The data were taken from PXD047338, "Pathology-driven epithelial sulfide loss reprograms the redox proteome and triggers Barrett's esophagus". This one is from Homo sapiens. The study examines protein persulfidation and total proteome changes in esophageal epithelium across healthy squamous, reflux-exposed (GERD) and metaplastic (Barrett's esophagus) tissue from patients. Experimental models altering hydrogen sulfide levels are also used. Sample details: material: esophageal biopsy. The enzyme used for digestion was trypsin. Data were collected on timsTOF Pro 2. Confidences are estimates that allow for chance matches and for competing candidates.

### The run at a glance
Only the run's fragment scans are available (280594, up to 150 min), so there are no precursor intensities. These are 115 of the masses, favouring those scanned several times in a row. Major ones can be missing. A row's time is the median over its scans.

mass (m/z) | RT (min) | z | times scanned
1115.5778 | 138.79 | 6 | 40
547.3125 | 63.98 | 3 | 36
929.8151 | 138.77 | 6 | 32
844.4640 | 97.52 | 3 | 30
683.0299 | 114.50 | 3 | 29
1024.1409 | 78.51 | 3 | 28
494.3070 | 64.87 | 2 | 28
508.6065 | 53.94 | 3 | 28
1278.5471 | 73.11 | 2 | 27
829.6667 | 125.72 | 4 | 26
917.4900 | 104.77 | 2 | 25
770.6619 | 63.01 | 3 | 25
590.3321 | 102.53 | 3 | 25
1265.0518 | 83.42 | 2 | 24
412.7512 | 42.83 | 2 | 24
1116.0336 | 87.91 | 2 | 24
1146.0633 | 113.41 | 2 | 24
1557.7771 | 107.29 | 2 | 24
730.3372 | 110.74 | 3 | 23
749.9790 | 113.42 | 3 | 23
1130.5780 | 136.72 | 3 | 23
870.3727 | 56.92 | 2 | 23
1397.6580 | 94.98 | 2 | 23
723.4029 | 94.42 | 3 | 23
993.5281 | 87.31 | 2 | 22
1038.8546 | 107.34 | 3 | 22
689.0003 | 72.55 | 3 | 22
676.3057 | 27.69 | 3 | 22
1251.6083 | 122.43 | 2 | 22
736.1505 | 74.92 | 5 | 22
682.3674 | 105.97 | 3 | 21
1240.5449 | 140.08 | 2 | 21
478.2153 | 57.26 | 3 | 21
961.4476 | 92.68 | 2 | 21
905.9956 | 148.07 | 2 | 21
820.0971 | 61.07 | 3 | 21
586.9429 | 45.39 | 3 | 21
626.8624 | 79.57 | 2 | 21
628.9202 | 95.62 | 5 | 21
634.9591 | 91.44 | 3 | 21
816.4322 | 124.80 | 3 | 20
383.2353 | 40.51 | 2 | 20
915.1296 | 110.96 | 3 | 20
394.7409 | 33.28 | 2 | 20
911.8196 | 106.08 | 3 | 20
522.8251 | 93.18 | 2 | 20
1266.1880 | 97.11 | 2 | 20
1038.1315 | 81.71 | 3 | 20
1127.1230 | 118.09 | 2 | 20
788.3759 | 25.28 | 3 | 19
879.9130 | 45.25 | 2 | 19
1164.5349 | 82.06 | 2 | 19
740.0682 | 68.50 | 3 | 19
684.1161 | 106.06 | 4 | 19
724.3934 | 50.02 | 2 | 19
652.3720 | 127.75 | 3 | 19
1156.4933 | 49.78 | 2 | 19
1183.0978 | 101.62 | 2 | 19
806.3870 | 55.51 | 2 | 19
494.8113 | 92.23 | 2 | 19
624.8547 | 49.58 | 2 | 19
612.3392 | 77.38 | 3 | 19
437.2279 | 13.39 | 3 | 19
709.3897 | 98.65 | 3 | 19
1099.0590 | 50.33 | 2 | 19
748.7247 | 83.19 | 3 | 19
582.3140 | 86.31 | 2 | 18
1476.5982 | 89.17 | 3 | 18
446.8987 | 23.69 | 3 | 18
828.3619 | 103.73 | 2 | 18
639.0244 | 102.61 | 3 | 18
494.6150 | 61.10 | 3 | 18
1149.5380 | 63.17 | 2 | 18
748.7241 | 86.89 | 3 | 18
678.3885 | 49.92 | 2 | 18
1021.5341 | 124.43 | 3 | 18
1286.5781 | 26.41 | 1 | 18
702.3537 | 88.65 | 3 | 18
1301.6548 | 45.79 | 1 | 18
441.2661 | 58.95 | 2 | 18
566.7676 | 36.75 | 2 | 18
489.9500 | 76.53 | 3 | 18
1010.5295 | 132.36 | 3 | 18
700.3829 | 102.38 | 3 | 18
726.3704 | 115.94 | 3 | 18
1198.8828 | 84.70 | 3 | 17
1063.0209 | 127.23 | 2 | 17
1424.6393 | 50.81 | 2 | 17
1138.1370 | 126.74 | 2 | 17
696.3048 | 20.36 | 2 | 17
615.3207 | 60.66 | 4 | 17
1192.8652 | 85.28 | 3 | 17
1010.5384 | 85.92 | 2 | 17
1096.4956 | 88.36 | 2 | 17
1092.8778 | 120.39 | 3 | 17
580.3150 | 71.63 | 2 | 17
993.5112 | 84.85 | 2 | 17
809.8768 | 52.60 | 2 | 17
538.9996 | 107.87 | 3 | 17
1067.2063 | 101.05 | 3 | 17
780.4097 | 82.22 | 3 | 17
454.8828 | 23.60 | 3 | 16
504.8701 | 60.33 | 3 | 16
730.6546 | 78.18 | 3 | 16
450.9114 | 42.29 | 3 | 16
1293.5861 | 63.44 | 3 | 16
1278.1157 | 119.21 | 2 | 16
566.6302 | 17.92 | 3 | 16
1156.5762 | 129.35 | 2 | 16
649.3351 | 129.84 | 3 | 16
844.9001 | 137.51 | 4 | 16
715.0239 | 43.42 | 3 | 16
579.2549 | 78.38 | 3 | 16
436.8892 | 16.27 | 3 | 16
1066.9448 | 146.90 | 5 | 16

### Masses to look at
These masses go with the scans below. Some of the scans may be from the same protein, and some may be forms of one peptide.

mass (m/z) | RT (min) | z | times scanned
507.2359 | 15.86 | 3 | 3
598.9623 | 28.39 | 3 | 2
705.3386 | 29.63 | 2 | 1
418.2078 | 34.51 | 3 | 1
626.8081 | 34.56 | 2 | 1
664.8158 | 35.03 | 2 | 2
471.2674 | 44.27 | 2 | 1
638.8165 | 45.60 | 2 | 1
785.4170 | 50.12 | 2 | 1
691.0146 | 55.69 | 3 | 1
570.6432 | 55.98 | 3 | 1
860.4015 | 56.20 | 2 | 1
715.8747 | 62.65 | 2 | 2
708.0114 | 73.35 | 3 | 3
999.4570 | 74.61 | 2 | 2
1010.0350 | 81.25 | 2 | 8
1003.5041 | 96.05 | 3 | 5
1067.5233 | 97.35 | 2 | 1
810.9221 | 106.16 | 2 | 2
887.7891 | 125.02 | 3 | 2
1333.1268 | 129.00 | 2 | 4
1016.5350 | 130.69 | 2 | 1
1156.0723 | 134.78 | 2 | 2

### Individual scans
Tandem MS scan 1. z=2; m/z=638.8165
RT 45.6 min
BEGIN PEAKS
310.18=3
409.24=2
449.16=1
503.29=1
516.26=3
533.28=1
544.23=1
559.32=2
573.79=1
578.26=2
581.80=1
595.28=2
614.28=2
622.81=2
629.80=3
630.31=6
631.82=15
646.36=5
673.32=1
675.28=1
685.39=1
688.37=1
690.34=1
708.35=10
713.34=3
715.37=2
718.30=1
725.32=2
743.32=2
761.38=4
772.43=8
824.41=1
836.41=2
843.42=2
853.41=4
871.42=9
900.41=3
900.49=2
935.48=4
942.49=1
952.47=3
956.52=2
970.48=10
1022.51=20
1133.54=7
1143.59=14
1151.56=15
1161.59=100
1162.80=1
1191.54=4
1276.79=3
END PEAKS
Putative IDs:
#1 DPFRDSPLSSR	fairly confident
Source protein: Heat shock protein beta-8 (HSPB8, Q9UJY1)
Peak identities: 516.26 b4; 559.32 y5; 629.80 p-H2O(2+); 630.31 p-NH3(2+); 646.36 y6; 718.30 b6; 761.38 y7; 1143.59 y10-H2O; 1161.59 y10

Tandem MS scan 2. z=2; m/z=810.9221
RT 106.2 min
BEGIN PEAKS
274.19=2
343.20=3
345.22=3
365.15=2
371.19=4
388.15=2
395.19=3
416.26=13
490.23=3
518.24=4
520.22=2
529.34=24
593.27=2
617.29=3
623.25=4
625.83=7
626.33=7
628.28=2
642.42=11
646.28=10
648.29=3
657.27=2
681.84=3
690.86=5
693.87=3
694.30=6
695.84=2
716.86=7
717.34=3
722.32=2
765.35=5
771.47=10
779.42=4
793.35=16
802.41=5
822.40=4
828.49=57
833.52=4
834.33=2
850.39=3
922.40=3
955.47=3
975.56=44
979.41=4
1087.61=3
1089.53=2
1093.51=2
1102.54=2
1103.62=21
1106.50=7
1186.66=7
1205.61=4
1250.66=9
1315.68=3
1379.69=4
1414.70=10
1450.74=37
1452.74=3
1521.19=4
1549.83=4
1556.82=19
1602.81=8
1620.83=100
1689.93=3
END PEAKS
Putative IDs:
#1 AVAEM(ox)QFGELLAAVR	confident
Source protein: Tripartite motif-containing protein 16 (TRIM16, O95361)
Peak identities: 274.19 y2; 345.22 y3; 371.19 b4; 416.26 y4; 529.34 y5; 625.83 y11(2+); 626.33 y11(2+) iso1; 628.28 b6-H2O; 642.42 y6; 646.28 b6; 681.84 y12-NH3(2+); 716.86 y13-H2O(2+); 771.47 y7; 793.35 b7; 802.41 p-NH3(2+); 828.49 y8; 850.39 b8; 975.56 y9; 979.41 b9; 1103.62 y10; 1186.66 y11-CH4SO; 1205.61 b11; 1250.66 y11; 1379.69 y12; 1450.74 y13; 1549.83 y14; 1620.83 p

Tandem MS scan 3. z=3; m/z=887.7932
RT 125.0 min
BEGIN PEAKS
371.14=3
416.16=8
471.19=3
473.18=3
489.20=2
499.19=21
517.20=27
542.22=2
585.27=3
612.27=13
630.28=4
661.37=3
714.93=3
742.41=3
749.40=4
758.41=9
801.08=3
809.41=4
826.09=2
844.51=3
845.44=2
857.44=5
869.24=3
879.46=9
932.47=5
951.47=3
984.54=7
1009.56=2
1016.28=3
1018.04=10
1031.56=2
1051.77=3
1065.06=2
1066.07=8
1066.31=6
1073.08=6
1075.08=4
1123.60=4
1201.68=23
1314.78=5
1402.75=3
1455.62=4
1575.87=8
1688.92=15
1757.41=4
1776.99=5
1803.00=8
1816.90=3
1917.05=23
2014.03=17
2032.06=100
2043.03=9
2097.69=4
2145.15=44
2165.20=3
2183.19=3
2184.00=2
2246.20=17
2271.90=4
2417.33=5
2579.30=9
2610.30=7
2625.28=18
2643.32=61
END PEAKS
Putative IDs: no reliable match

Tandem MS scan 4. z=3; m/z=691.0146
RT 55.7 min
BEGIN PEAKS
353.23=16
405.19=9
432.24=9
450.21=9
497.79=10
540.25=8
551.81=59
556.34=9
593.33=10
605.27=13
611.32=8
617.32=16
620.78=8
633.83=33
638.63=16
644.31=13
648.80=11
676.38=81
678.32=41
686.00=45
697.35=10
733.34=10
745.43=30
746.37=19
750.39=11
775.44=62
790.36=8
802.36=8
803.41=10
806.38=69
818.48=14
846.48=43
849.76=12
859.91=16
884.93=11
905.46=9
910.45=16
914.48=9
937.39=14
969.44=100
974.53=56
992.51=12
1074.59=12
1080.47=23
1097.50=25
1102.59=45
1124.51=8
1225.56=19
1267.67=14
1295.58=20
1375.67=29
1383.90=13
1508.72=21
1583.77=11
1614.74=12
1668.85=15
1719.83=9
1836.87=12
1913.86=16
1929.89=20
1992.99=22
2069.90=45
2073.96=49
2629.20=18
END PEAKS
Putative IDs:
#1 RPVPPEVAQQYQDIM(ox)QR	confident
Source protein: Coiled-coil and C2 domain-containing protein 1A (CC2D1A, Q6P1N0)
Peak identities: 353.23 b3; 450.21 y3; 540.25 y8-H2O(2+); 551.81 b10(2+); 648.80 y10(2+); 676.38 b6; 678.32 y5; 697.35 b12(2+); 746.37 b13-NH3(2+); 775.44 b7; 806.38 y6; 818.48 a8; 846.48 b8; 859.91 y14(2+); 884.93 b15(2+); 969.44 y7; 974.53 b9; 1074.59 a10; 1080.47 y8-NH3; 1097.50 y8; 1102.59 b10; 1225.56 y9; 1508.72 b13

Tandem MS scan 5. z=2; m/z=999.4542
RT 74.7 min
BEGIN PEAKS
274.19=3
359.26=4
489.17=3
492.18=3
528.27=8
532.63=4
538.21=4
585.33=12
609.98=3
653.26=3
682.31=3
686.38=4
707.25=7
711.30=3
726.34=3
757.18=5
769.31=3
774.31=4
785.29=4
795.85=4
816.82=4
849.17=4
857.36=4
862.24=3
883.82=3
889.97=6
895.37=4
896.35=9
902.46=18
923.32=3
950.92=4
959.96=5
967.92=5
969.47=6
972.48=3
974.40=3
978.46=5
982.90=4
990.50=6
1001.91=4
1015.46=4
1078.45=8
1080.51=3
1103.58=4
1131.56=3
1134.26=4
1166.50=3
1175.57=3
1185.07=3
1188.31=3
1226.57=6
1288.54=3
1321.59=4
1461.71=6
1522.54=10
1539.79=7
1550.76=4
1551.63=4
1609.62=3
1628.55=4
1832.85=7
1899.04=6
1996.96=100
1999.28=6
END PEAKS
Putative IDs:
#1 ADM(ox)DQFTASISETPVDVR	fairly confident
Source protein: Amyloid beta precursor like protein 2 (APLP2, Q06481)
Peak identities: 274.19 y2; 585.33 y5; 686.38 y6; 896.35 b8; 902.46 y8; 1078.45 b10-H2O

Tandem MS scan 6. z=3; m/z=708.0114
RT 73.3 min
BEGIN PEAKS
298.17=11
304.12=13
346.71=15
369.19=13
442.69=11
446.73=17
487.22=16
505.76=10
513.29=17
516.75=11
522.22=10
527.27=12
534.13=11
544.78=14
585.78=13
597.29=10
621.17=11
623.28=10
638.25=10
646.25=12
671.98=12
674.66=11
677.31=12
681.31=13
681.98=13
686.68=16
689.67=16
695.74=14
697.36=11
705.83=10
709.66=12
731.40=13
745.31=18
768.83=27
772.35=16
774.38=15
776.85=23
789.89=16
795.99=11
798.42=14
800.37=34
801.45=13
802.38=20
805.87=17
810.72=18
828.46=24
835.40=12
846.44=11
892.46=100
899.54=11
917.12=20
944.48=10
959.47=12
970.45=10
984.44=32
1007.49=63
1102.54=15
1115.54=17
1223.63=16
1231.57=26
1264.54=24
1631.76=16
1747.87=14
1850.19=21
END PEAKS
Putative IDs:
#1 HSVESM(ox)ITTLDPGM(ox)APYIK	tentative
Source protein: Protein PRRC1 (PRRC1, Q96M27), if the peptide is right
Peak identities: 446.73 y8(2+); 623.28 b6-CH4SO; 686.68 p-CH4SO(3+); 800.37 b7; 828.46 y8-CH4SO; 892.46 y8; 984.44 b9-H2O; 1007.49 y9; 1115.54 b10

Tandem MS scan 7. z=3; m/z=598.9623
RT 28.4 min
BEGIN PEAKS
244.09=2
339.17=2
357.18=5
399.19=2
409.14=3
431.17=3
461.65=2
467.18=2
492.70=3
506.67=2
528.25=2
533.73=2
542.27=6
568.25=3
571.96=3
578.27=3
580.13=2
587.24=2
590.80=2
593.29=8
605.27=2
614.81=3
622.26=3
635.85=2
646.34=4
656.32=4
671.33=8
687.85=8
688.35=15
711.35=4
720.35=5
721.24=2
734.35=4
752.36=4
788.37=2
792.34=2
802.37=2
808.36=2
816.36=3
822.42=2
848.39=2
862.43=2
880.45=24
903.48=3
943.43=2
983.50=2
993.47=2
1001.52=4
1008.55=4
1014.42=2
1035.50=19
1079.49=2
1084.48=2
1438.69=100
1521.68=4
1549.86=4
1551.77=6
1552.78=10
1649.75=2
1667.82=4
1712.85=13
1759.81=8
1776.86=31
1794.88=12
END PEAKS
Putative IDs:
#1 QDLPDAM(ox)KPHEIQEK	fairly confident
Source protein: ADP-ribosylation factor 6 (ARF6, P62330)
Peak identities: 244.09 b2; 339.17 b3-H2O; 357.18 b3; 593.29 p-NH3(3+); 646.34 y5; 671.33 y11(2+); 711.35 y12-NH3(2+); 734.35 internal-PHEIQE; 816.36 b14-NH3(2+); 862.43 y7-H2O; 880.45 y7; 1008.55 y8; 1438.69 y12; 1551.77 y13; 1552.78 y13 iso1; 1649.75 y14-NH3

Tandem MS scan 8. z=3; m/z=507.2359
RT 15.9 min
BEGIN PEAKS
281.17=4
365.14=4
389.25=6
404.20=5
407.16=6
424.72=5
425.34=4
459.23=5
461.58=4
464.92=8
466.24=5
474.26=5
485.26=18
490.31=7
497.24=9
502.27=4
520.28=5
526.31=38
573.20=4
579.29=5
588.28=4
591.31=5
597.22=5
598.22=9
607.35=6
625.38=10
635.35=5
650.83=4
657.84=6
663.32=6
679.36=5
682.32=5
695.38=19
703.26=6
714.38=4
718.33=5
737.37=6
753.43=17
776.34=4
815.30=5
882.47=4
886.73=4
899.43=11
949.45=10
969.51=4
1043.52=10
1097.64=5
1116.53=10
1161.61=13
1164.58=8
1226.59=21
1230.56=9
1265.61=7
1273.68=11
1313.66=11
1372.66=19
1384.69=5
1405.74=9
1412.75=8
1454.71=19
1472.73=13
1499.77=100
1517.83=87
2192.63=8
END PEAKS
Putative IDs:
#1 M(ox)QQM(ox)SEQVHTLR	confident
Source protein: Golgin subfamily A member 2 (GOLGA2, Q08379)
Peak identities: 389.25 y3; 466.24 internal-QVHT; 485.26 y8(2+); 526.31 y4; 607.35 y5-H2O; 625.38 y5; 703.26 b6-CH4SO; 753.43 y6; 882.47 y7; 969.51 y8; 1116.53 y9; 1226.59 y10-H2O; 1372.66 y11

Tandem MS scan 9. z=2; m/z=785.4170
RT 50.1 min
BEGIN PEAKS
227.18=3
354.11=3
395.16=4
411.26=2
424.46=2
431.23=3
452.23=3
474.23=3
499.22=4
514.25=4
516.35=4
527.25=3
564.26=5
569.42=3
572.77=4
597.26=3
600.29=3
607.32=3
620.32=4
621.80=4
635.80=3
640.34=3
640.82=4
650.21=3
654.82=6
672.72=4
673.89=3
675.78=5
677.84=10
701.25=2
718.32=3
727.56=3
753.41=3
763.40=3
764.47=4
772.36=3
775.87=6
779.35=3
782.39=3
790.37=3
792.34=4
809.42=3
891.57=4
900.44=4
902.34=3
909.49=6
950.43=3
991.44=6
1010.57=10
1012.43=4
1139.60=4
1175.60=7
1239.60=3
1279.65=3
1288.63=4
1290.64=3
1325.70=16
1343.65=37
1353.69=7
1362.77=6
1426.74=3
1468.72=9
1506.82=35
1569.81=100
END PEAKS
Putative IDs:
#1 LLGM(ox)ETEHQALLAK	fairly confident
Source protein: Tuftelin (TUFT1, Q9NNX1)
Peak identities: 431.23 b4; 620.32 b11(2+); 772.36 b7-H2O; 790.37 b7; 1010.57 y9; 1139.60 y10; 1175.60 b11-CH4SO; 1239.60 b11; 1279.65 y12-CH4SO; 1343.65 y12

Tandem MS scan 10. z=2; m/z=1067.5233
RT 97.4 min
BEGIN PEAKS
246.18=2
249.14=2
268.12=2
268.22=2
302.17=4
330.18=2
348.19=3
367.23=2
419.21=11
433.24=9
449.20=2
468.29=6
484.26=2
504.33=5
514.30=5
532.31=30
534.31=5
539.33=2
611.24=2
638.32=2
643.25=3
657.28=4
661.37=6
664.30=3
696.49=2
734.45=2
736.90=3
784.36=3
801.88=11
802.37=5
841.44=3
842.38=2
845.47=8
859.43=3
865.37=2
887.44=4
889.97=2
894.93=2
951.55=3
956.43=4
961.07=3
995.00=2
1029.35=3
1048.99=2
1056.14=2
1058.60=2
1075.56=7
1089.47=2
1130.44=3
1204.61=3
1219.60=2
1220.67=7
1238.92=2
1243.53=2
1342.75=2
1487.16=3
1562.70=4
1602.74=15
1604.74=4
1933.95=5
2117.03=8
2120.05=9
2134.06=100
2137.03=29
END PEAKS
Putative IDs:
#1 VTFALPDDAETEDTGVLNVK	fairly confident
Source protein: U3 small nucleolar ribonucleoprotein protein MPP10 (MPHOSPH10, O00566)
Peak identities: 246.18 y2; 330.18 b3-H2O; 348.19 b3; 433.24 internal-TFAL; 514.30 b5-H2O; 532.31 b5; 638.32 y12(2+); 801.88 y15(2+); 845.47 y8; 859.43 b8; 1075.56 y10; 1204.61 y11; 1562.70 b15; 1602.74 y15; 1933.95 y18; 2134.06 p

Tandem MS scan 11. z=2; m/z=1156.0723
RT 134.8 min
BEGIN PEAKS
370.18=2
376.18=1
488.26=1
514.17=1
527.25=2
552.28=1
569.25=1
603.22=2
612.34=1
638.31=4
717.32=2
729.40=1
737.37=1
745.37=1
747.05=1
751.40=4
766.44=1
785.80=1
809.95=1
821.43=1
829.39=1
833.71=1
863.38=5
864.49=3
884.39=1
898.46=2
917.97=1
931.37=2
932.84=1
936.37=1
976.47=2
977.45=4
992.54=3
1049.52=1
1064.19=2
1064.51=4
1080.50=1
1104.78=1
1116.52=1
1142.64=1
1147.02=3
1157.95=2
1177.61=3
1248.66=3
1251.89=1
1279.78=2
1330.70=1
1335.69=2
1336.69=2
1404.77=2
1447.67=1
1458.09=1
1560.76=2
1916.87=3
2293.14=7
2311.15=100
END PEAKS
Putative IDs:
#1 LTADDEAFLSANAGAILSQFEK	fairly confident
Source protein: Protein LZIC (LZIC, Q8WZA0)
Peak identities: 638.31 y5; 751.40 y6; 863.38 b8; 864.49 y7; 898.46 y17(2+); 976.47 b9; 992.54 y9; 1116.52 b11-H2O; 1177.61 y11; 1248.66 y12; 1335.69 y13; 1336.69 y13 iso1; 1447.67 b15; 1560.76 b16; 2311.15 p

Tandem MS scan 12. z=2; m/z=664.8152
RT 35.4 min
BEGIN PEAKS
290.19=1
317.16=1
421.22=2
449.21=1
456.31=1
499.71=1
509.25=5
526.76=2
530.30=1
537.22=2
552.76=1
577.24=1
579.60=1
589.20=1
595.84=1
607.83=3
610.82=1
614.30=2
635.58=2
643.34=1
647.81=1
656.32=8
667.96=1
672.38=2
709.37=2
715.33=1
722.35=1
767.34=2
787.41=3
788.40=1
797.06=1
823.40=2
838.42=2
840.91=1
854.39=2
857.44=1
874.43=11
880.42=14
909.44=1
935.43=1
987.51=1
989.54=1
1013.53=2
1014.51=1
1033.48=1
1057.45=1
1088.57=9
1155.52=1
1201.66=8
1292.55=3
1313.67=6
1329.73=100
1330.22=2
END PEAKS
Putative IDs:
#1 (pyro)-QISHGNFSTQAR	fairly confident
Source protein: Tuftelin (TUFT1, Q9NNX1)
Peak identities: 421.22 a4; 449.21 b4; 509.25 y9(2+); 552.76 y10(2+); 709.37 y6; 767.34 b7; 823.40 y7; 854.39 b8; 880.42 y8

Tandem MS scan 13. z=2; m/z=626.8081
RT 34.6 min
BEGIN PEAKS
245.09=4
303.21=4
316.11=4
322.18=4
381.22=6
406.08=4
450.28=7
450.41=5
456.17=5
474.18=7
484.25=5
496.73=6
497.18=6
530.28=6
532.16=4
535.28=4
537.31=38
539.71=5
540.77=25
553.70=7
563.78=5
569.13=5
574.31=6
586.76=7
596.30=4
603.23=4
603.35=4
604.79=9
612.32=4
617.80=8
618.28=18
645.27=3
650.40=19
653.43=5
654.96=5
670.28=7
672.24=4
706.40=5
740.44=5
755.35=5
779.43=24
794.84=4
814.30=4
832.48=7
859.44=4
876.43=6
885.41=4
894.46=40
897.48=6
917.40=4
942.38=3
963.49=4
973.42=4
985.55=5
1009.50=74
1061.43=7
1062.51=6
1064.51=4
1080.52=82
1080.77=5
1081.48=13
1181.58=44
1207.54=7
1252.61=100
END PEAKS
Putative IDs:
#1 ATADDELSFKR	confident
Source protein: Growth factor receptor-bound protein 2 (GRB2, P62993)
Peak identities: 303.21 y2; 381.22 y6-H2O(2+); 450.28 y3; 456.17 b5-H2O; 474.18 b5; 496.73 y8-NH3(2+); 537.31 y4; 540.77 y9(2+); 603.23 b6; 617.80 p-H2O(2+); 650.40 y5; 779.43 y6; 894.46 y7; 1009.50 y8; 1062.51 y9-H2O; 1080.52 y9; 1181.58 y10; 1252.61 p

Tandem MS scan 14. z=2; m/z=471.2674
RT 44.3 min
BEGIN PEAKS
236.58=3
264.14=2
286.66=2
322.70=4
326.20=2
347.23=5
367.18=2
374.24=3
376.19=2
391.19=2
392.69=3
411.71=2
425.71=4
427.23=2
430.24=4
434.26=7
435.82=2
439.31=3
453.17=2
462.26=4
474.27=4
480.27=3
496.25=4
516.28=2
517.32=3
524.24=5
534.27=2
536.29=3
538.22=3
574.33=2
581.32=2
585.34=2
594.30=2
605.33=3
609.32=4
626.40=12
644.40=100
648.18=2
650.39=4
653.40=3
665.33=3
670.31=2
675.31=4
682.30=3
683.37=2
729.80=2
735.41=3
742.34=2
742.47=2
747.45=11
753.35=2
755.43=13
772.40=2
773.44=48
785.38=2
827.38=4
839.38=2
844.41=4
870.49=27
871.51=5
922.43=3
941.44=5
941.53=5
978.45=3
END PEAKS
Putative IDs:
#1 APEPLSSLK	confident
Source protein: CCR4-NOT transcription complex subunit 3 (CNOT3, O75175)
Peak identities: 322.70 y6(2+); 347.23 y3; 427.23 y8-NH3(2+); 434.26 y4; 462.26 p-H2O(2+); 626.40 y6-H2O; 644.40 y6; 755.43 y7-H2O; 773.44 y7; 870.49 y8; 941.53 p

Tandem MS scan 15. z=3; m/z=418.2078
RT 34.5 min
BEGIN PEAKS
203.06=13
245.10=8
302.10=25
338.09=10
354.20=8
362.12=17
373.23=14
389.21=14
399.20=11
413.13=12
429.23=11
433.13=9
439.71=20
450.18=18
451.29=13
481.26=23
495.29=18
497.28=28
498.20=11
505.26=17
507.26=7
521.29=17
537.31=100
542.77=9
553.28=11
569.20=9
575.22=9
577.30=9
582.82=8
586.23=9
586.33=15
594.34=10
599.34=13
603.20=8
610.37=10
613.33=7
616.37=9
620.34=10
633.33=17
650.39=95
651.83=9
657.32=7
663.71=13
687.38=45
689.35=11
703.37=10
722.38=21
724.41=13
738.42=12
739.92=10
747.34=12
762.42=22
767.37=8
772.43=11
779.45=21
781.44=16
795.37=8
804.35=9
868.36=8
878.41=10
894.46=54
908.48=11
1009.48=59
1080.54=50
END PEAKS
The same neutral mass as scan 13, at another charge and at about the same time. The peaks in common include that scan's y4, y5, y6, y7, y8 and y9.
Putative IDs:
#1 ATADDELSFKR	confident
Source protein: Growth factor receptor-bound protein 2 (GRB2, P62993)
Peak identities: 505.26 y8(2+); 537.31 y4; 650.39 y5; 762.42 y6-NH3; 779.45 y6; 894.46 y7; 1009.48 y8; 1080.54 y9

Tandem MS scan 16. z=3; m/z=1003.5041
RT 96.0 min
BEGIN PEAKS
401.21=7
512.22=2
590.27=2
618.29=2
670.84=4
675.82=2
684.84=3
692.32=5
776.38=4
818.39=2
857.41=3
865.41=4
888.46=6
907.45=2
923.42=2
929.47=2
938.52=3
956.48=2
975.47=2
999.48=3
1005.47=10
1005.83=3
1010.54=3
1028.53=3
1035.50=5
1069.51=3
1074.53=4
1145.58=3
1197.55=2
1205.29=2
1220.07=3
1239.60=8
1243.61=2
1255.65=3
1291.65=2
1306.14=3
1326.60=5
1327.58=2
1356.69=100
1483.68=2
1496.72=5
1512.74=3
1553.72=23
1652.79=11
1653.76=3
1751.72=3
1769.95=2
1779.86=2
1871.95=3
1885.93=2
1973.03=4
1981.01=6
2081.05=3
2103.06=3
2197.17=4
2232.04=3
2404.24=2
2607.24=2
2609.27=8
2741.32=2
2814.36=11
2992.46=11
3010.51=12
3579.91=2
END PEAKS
Putative IDs:
#1 VAPPNADLEQGFQEGVPNASVIM(ox)QVPER	fairly confident
Source protein: Mitochondrial fission factor (MFF, Q9GZY8)
Peak identities: 401.21 y3; 888.46 y7; 907.45 b9; 1035.50 b10; 1074.53 b11-H2O; 1145.58 y10; 1239.60 b12; 1356.69 y12; 1553.72 b15; 1652.79 b16; 2741.32 y25

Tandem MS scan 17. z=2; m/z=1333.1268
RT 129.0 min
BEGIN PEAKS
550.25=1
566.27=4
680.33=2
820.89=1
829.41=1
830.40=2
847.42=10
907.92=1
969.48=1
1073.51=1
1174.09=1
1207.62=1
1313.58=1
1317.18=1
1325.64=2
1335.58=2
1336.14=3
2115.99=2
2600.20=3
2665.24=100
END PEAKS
Putative IDs:
#1 YSIGEPTVPSTLAEEFTYNPFM(ox)R	tentative
Source protein: Hydroxyacylglutathione hydrolase, mitochondrial (HAGH, Q16775), if the peptide is right
Peak identities: 550.25 b5; 566.27 y4; 680.33 y5; 829.41 b8-H2O; 847.42 b8; 2115.99 y18; 2665.24 p

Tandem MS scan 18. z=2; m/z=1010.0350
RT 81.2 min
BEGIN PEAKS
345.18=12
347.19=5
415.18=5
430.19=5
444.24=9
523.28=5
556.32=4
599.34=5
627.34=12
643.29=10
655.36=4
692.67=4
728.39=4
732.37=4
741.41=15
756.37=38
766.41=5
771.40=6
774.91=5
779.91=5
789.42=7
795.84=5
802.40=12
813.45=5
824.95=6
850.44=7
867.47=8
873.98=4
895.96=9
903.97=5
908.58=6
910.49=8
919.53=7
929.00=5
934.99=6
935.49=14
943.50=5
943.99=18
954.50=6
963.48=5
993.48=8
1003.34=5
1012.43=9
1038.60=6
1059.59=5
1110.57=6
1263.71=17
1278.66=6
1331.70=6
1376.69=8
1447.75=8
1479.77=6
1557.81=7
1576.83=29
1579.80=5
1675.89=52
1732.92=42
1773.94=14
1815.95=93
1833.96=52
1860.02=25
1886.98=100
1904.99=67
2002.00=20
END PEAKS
Putative IDs:
#1 IVDLGEEPEKPAPSLVGTAP	fairly confident
Source protein: Tripartite motif-containing protein 16 (TRIM16, O95361) (or a close relative)
Peak identities: 345.18 y4; 415.18 internal-DLGE; 444.24 y5; 599.34 a6; 627.34 b6; 741.41 y8; 756.37 b7; 779.91 b15-NH3(2+); 903.97 y18(2+); 943.50 b19-H2O(2+); 943.99 b19-NH3(2+); 1110.57 b10; 1263.71 y13; 1278.66 b12; 1557.81 b15-H2O; 1815.95 b18-NH3; 1886.98 b19-NH3

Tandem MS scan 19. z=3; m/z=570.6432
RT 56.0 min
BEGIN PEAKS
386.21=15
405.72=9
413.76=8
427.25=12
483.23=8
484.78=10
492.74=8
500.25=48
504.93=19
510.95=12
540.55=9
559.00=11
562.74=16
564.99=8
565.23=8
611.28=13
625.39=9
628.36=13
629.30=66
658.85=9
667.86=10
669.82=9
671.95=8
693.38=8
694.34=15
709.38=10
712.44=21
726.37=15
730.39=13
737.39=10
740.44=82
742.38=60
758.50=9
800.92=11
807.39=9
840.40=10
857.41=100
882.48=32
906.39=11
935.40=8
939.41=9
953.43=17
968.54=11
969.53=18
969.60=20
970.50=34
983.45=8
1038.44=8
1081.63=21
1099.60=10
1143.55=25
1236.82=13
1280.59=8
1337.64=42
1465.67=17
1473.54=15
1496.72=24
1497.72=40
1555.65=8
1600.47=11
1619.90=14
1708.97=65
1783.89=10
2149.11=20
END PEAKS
Putative IDs:
#1 RKGVEGLIDIENPNR	fairly confident
Source protein: 28 kDa heat- and acid-stable phosphoprotein (PDAP1, Q13442)
Peak identities: 386.21 y3; 483.23 y4-NH3; 484.78 b9(2+); 500.25 y4; 611.28 y5-H2O; 629.30 y5; 712.44 a7; 740.44 b7; 742.38 y6; 857.41 y7; 968.54 b9; 970.50 y8; 1081.63 b10

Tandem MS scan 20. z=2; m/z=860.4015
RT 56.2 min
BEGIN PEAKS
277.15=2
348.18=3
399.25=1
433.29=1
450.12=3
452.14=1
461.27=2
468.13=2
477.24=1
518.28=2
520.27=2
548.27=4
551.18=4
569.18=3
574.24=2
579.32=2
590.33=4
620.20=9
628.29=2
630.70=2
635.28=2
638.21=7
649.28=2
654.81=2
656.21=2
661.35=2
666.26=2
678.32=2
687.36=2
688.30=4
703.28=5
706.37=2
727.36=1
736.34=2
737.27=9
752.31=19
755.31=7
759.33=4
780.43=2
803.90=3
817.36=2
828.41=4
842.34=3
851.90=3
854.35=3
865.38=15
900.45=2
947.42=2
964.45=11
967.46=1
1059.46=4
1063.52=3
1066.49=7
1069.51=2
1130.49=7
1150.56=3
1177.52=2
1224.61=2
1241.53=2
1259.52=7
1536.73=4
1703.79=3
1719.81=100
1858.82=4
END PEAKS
Putative IDs:
#1 IAYLEAENLEM(ox)HDR	fairly confident
Source protein: Tuftelin (TUFT1, Q9NNX1)
Peak identities: 348.18 b3; 461.27 b4; 574.24 y4; 590.33 b5; 661.35 b6; 703.28 y5; 759.33 y12-H2O(2+); 851.90 p-NH3(2+); 1059.46 y8; 1130.49 y9; 1241.53 y10-H2O; 1259.52 y10

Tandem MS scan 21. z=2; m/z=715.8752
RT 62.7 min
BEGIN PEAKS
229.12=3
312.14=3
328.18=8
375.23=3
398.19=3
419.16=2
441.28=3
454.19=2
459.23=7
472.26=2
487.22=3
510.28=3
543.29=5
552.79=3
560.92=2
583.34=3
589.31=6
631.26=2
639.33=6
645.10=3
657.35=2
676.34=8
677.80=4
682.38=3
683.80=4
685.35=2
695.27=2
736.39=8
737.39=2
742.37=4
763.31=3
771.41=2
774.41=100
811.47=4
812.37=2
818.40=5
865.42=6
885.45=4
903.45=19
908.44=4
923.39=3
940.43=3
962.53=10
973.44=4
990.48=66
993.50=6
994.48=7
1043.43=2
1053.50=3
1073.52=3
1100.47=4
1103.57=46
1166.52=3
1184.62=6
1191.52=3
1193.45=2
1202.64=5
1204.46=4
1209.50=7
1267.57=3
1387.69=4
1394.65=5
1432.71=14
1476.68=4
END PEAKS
Putative IDs:
#1 DLVLSEPSSQSLR	confident
Source protein: Collagen alpha-1(VII) chain (COL7A1, Q02388)
Peak identities: 229.12 b2; 328.18 b3; 375.23 y3; 441.28 b4; 639.33 b6-H2O; 657.35 b6; 736.39 b7-H2O; 774.41 y7; 885.45 y8-H2O; 903.45 y8; 973.44 y9-NH3; 990.48 y9; 1103.57 y10; 1184.62 y11-H2O; 1202.64 y11

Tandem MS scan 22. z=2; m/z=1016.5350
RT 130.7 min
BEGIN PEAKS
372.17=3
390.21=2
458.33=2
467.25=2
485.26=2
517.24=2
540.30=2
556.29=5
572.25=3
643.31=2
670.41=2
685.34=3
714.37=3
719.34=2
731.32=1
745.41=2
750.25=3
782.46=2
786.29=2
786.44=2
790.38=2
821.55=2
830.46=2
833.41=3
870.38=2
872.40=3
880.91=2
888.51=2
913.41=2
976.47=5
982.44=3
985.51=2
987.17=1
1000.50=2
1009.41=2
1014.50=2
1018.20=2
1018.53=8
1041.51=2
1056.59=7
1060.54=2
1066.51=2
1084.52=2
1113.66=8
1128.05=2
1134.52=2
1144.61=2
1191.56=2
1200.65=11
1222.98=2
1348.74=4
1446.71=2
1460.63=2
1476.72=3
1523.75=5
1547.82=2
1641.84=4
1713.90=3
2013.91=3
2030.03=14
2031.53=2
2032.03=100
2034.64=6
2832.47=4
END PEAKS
Putative IDs:
#1 EELLAEFGSGTLDLPALTR	fairly confident
Source protein: Epiplakin (EPPK1, P58107)
Peak identities: 372.17 b3; 467.25 b4-H2O; 485.26 b4; 540.30 y5-NH3; 556.29 b5; 670.41 y6; 685.34 b6; 976.47 b9; 1056.59 y10; 1134.52 b11; 1200.65 y12; 1547.82 y15

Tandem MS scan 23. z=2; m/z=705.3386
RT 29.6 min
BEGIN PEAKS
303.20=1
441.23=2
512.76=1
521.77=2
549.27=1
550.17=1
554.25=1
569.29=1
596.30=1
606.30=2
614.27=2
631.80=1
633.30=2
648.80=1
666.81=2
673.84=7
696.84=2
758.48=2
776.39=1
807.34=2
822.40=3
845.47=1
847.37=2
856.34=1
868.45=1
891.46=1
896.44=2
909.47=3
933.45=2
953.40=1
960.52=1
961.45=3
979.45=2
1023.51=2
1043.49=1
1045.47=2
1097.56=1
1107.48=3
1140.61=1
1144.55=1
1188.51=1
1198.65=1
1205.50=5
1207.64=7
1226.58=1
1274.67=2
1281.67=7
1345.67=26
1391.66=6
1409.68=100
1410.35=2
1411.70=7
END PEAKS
Putative IDs:
#1 LAEM(ox)DRDLM(ox)VGK	fairly confident
Source protein: Protein LZIC (LZIC, Q8WZA0)
Peak identities: 303.20 y3; 554.25 b9(2+); 648.80 y11(2+); 696.84 p-NH3(2+); 847.37 b7; 1107.48 b9; 1409.68 p

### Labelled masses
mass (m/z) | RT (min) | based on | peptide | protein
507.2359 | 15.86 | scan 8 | M(ox)QQM(ox)SEQVHTLR | GOLGA2
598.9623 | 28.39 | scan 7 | QDLPDAM(ox)KPHEIQEK | ARF6
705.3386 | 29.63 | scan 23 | LAEM(ox)DRDLM(ox)VGK | LZIC
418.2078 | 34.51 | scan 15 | ATADDELSFKR | GRB2
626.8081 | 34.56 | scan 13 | ATADDELSFKR | GRB2
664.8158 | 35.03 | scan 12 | (pyro)-QISHGNFSTQAR | TUFT1
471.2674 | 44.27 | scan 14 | APEPLSSLK | CNOT3
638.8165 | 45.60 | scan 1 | DPFRDSPLSSR | HSPB8
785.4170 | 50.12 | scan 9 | LLGM(ox)ETEHQALLAK | TUFT1
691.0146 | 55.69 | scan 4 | RPVPPEVAQQYQDIM(ox)QR | CC2D1A
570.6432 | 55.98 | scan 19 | RKGVEGLIDIENPNR | PDAP1
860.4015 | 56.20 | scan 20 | IAYLEAENLEM(ox)HDR | TUFT1
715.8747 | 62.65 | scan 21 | DLVLSEPSSQSLR | COL7A1
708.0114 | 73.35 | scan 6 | HSVESM(ox)ITTLDPGM(ox)APYIK (uncertain) | PRRC1, if the peptide is right
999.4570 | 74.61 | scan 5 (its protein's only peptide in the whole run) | ADM(ox)DQFTASISETPVDVR | APLP2 (rests on one peptide)
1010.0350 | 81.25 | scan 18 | IVDLGEEPEKPAPSLVGTAP | TRIM16 (or a close relative)
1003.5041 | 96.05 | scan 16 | VAPPNADLEQGFQEGVPNASVIM(ox)QVPER | MFF
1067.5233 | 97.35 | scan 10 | VTFALPDDAETEDTGVLNVK | MPHOSPH10
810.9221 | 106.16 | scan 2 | AVAEM(ox)QFGELLAAVR | TRIM16
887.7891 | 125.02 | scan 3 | no label | -
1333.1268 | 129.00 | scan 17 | YSIGEPTVPSTLAEEFTYNPFM(ox)R (uncertain) | HAGH, if the peptide is right
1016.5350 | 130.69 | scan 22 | EELLAEFGSGTLDLPALTR | EPPK1
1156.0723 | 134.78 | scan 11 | LTADDEAFLSANAGAILSQFEK | LZIC

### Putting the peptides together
- Scans 2 and 18: 2 peptides of Tripartite motif-containing protein 16 (TRIM16, O95361). These scans cover residues 213-227 and 545-564 of its 564 residues. 1 of the peptides could also come from a close relative.
- Scans 9, 12 and 20: 3 peptides of Tuftelin (TUFT1, Q9NNX1). These scans cover residues 236-249, 330-343 and 351-362 of its 390 residues.
- Scans 11 and 23: 2 peptides of Protein LZIC (LZIC, Q8WZA0). These scans cover residues 110-121 and 145-166 of its 190 residues.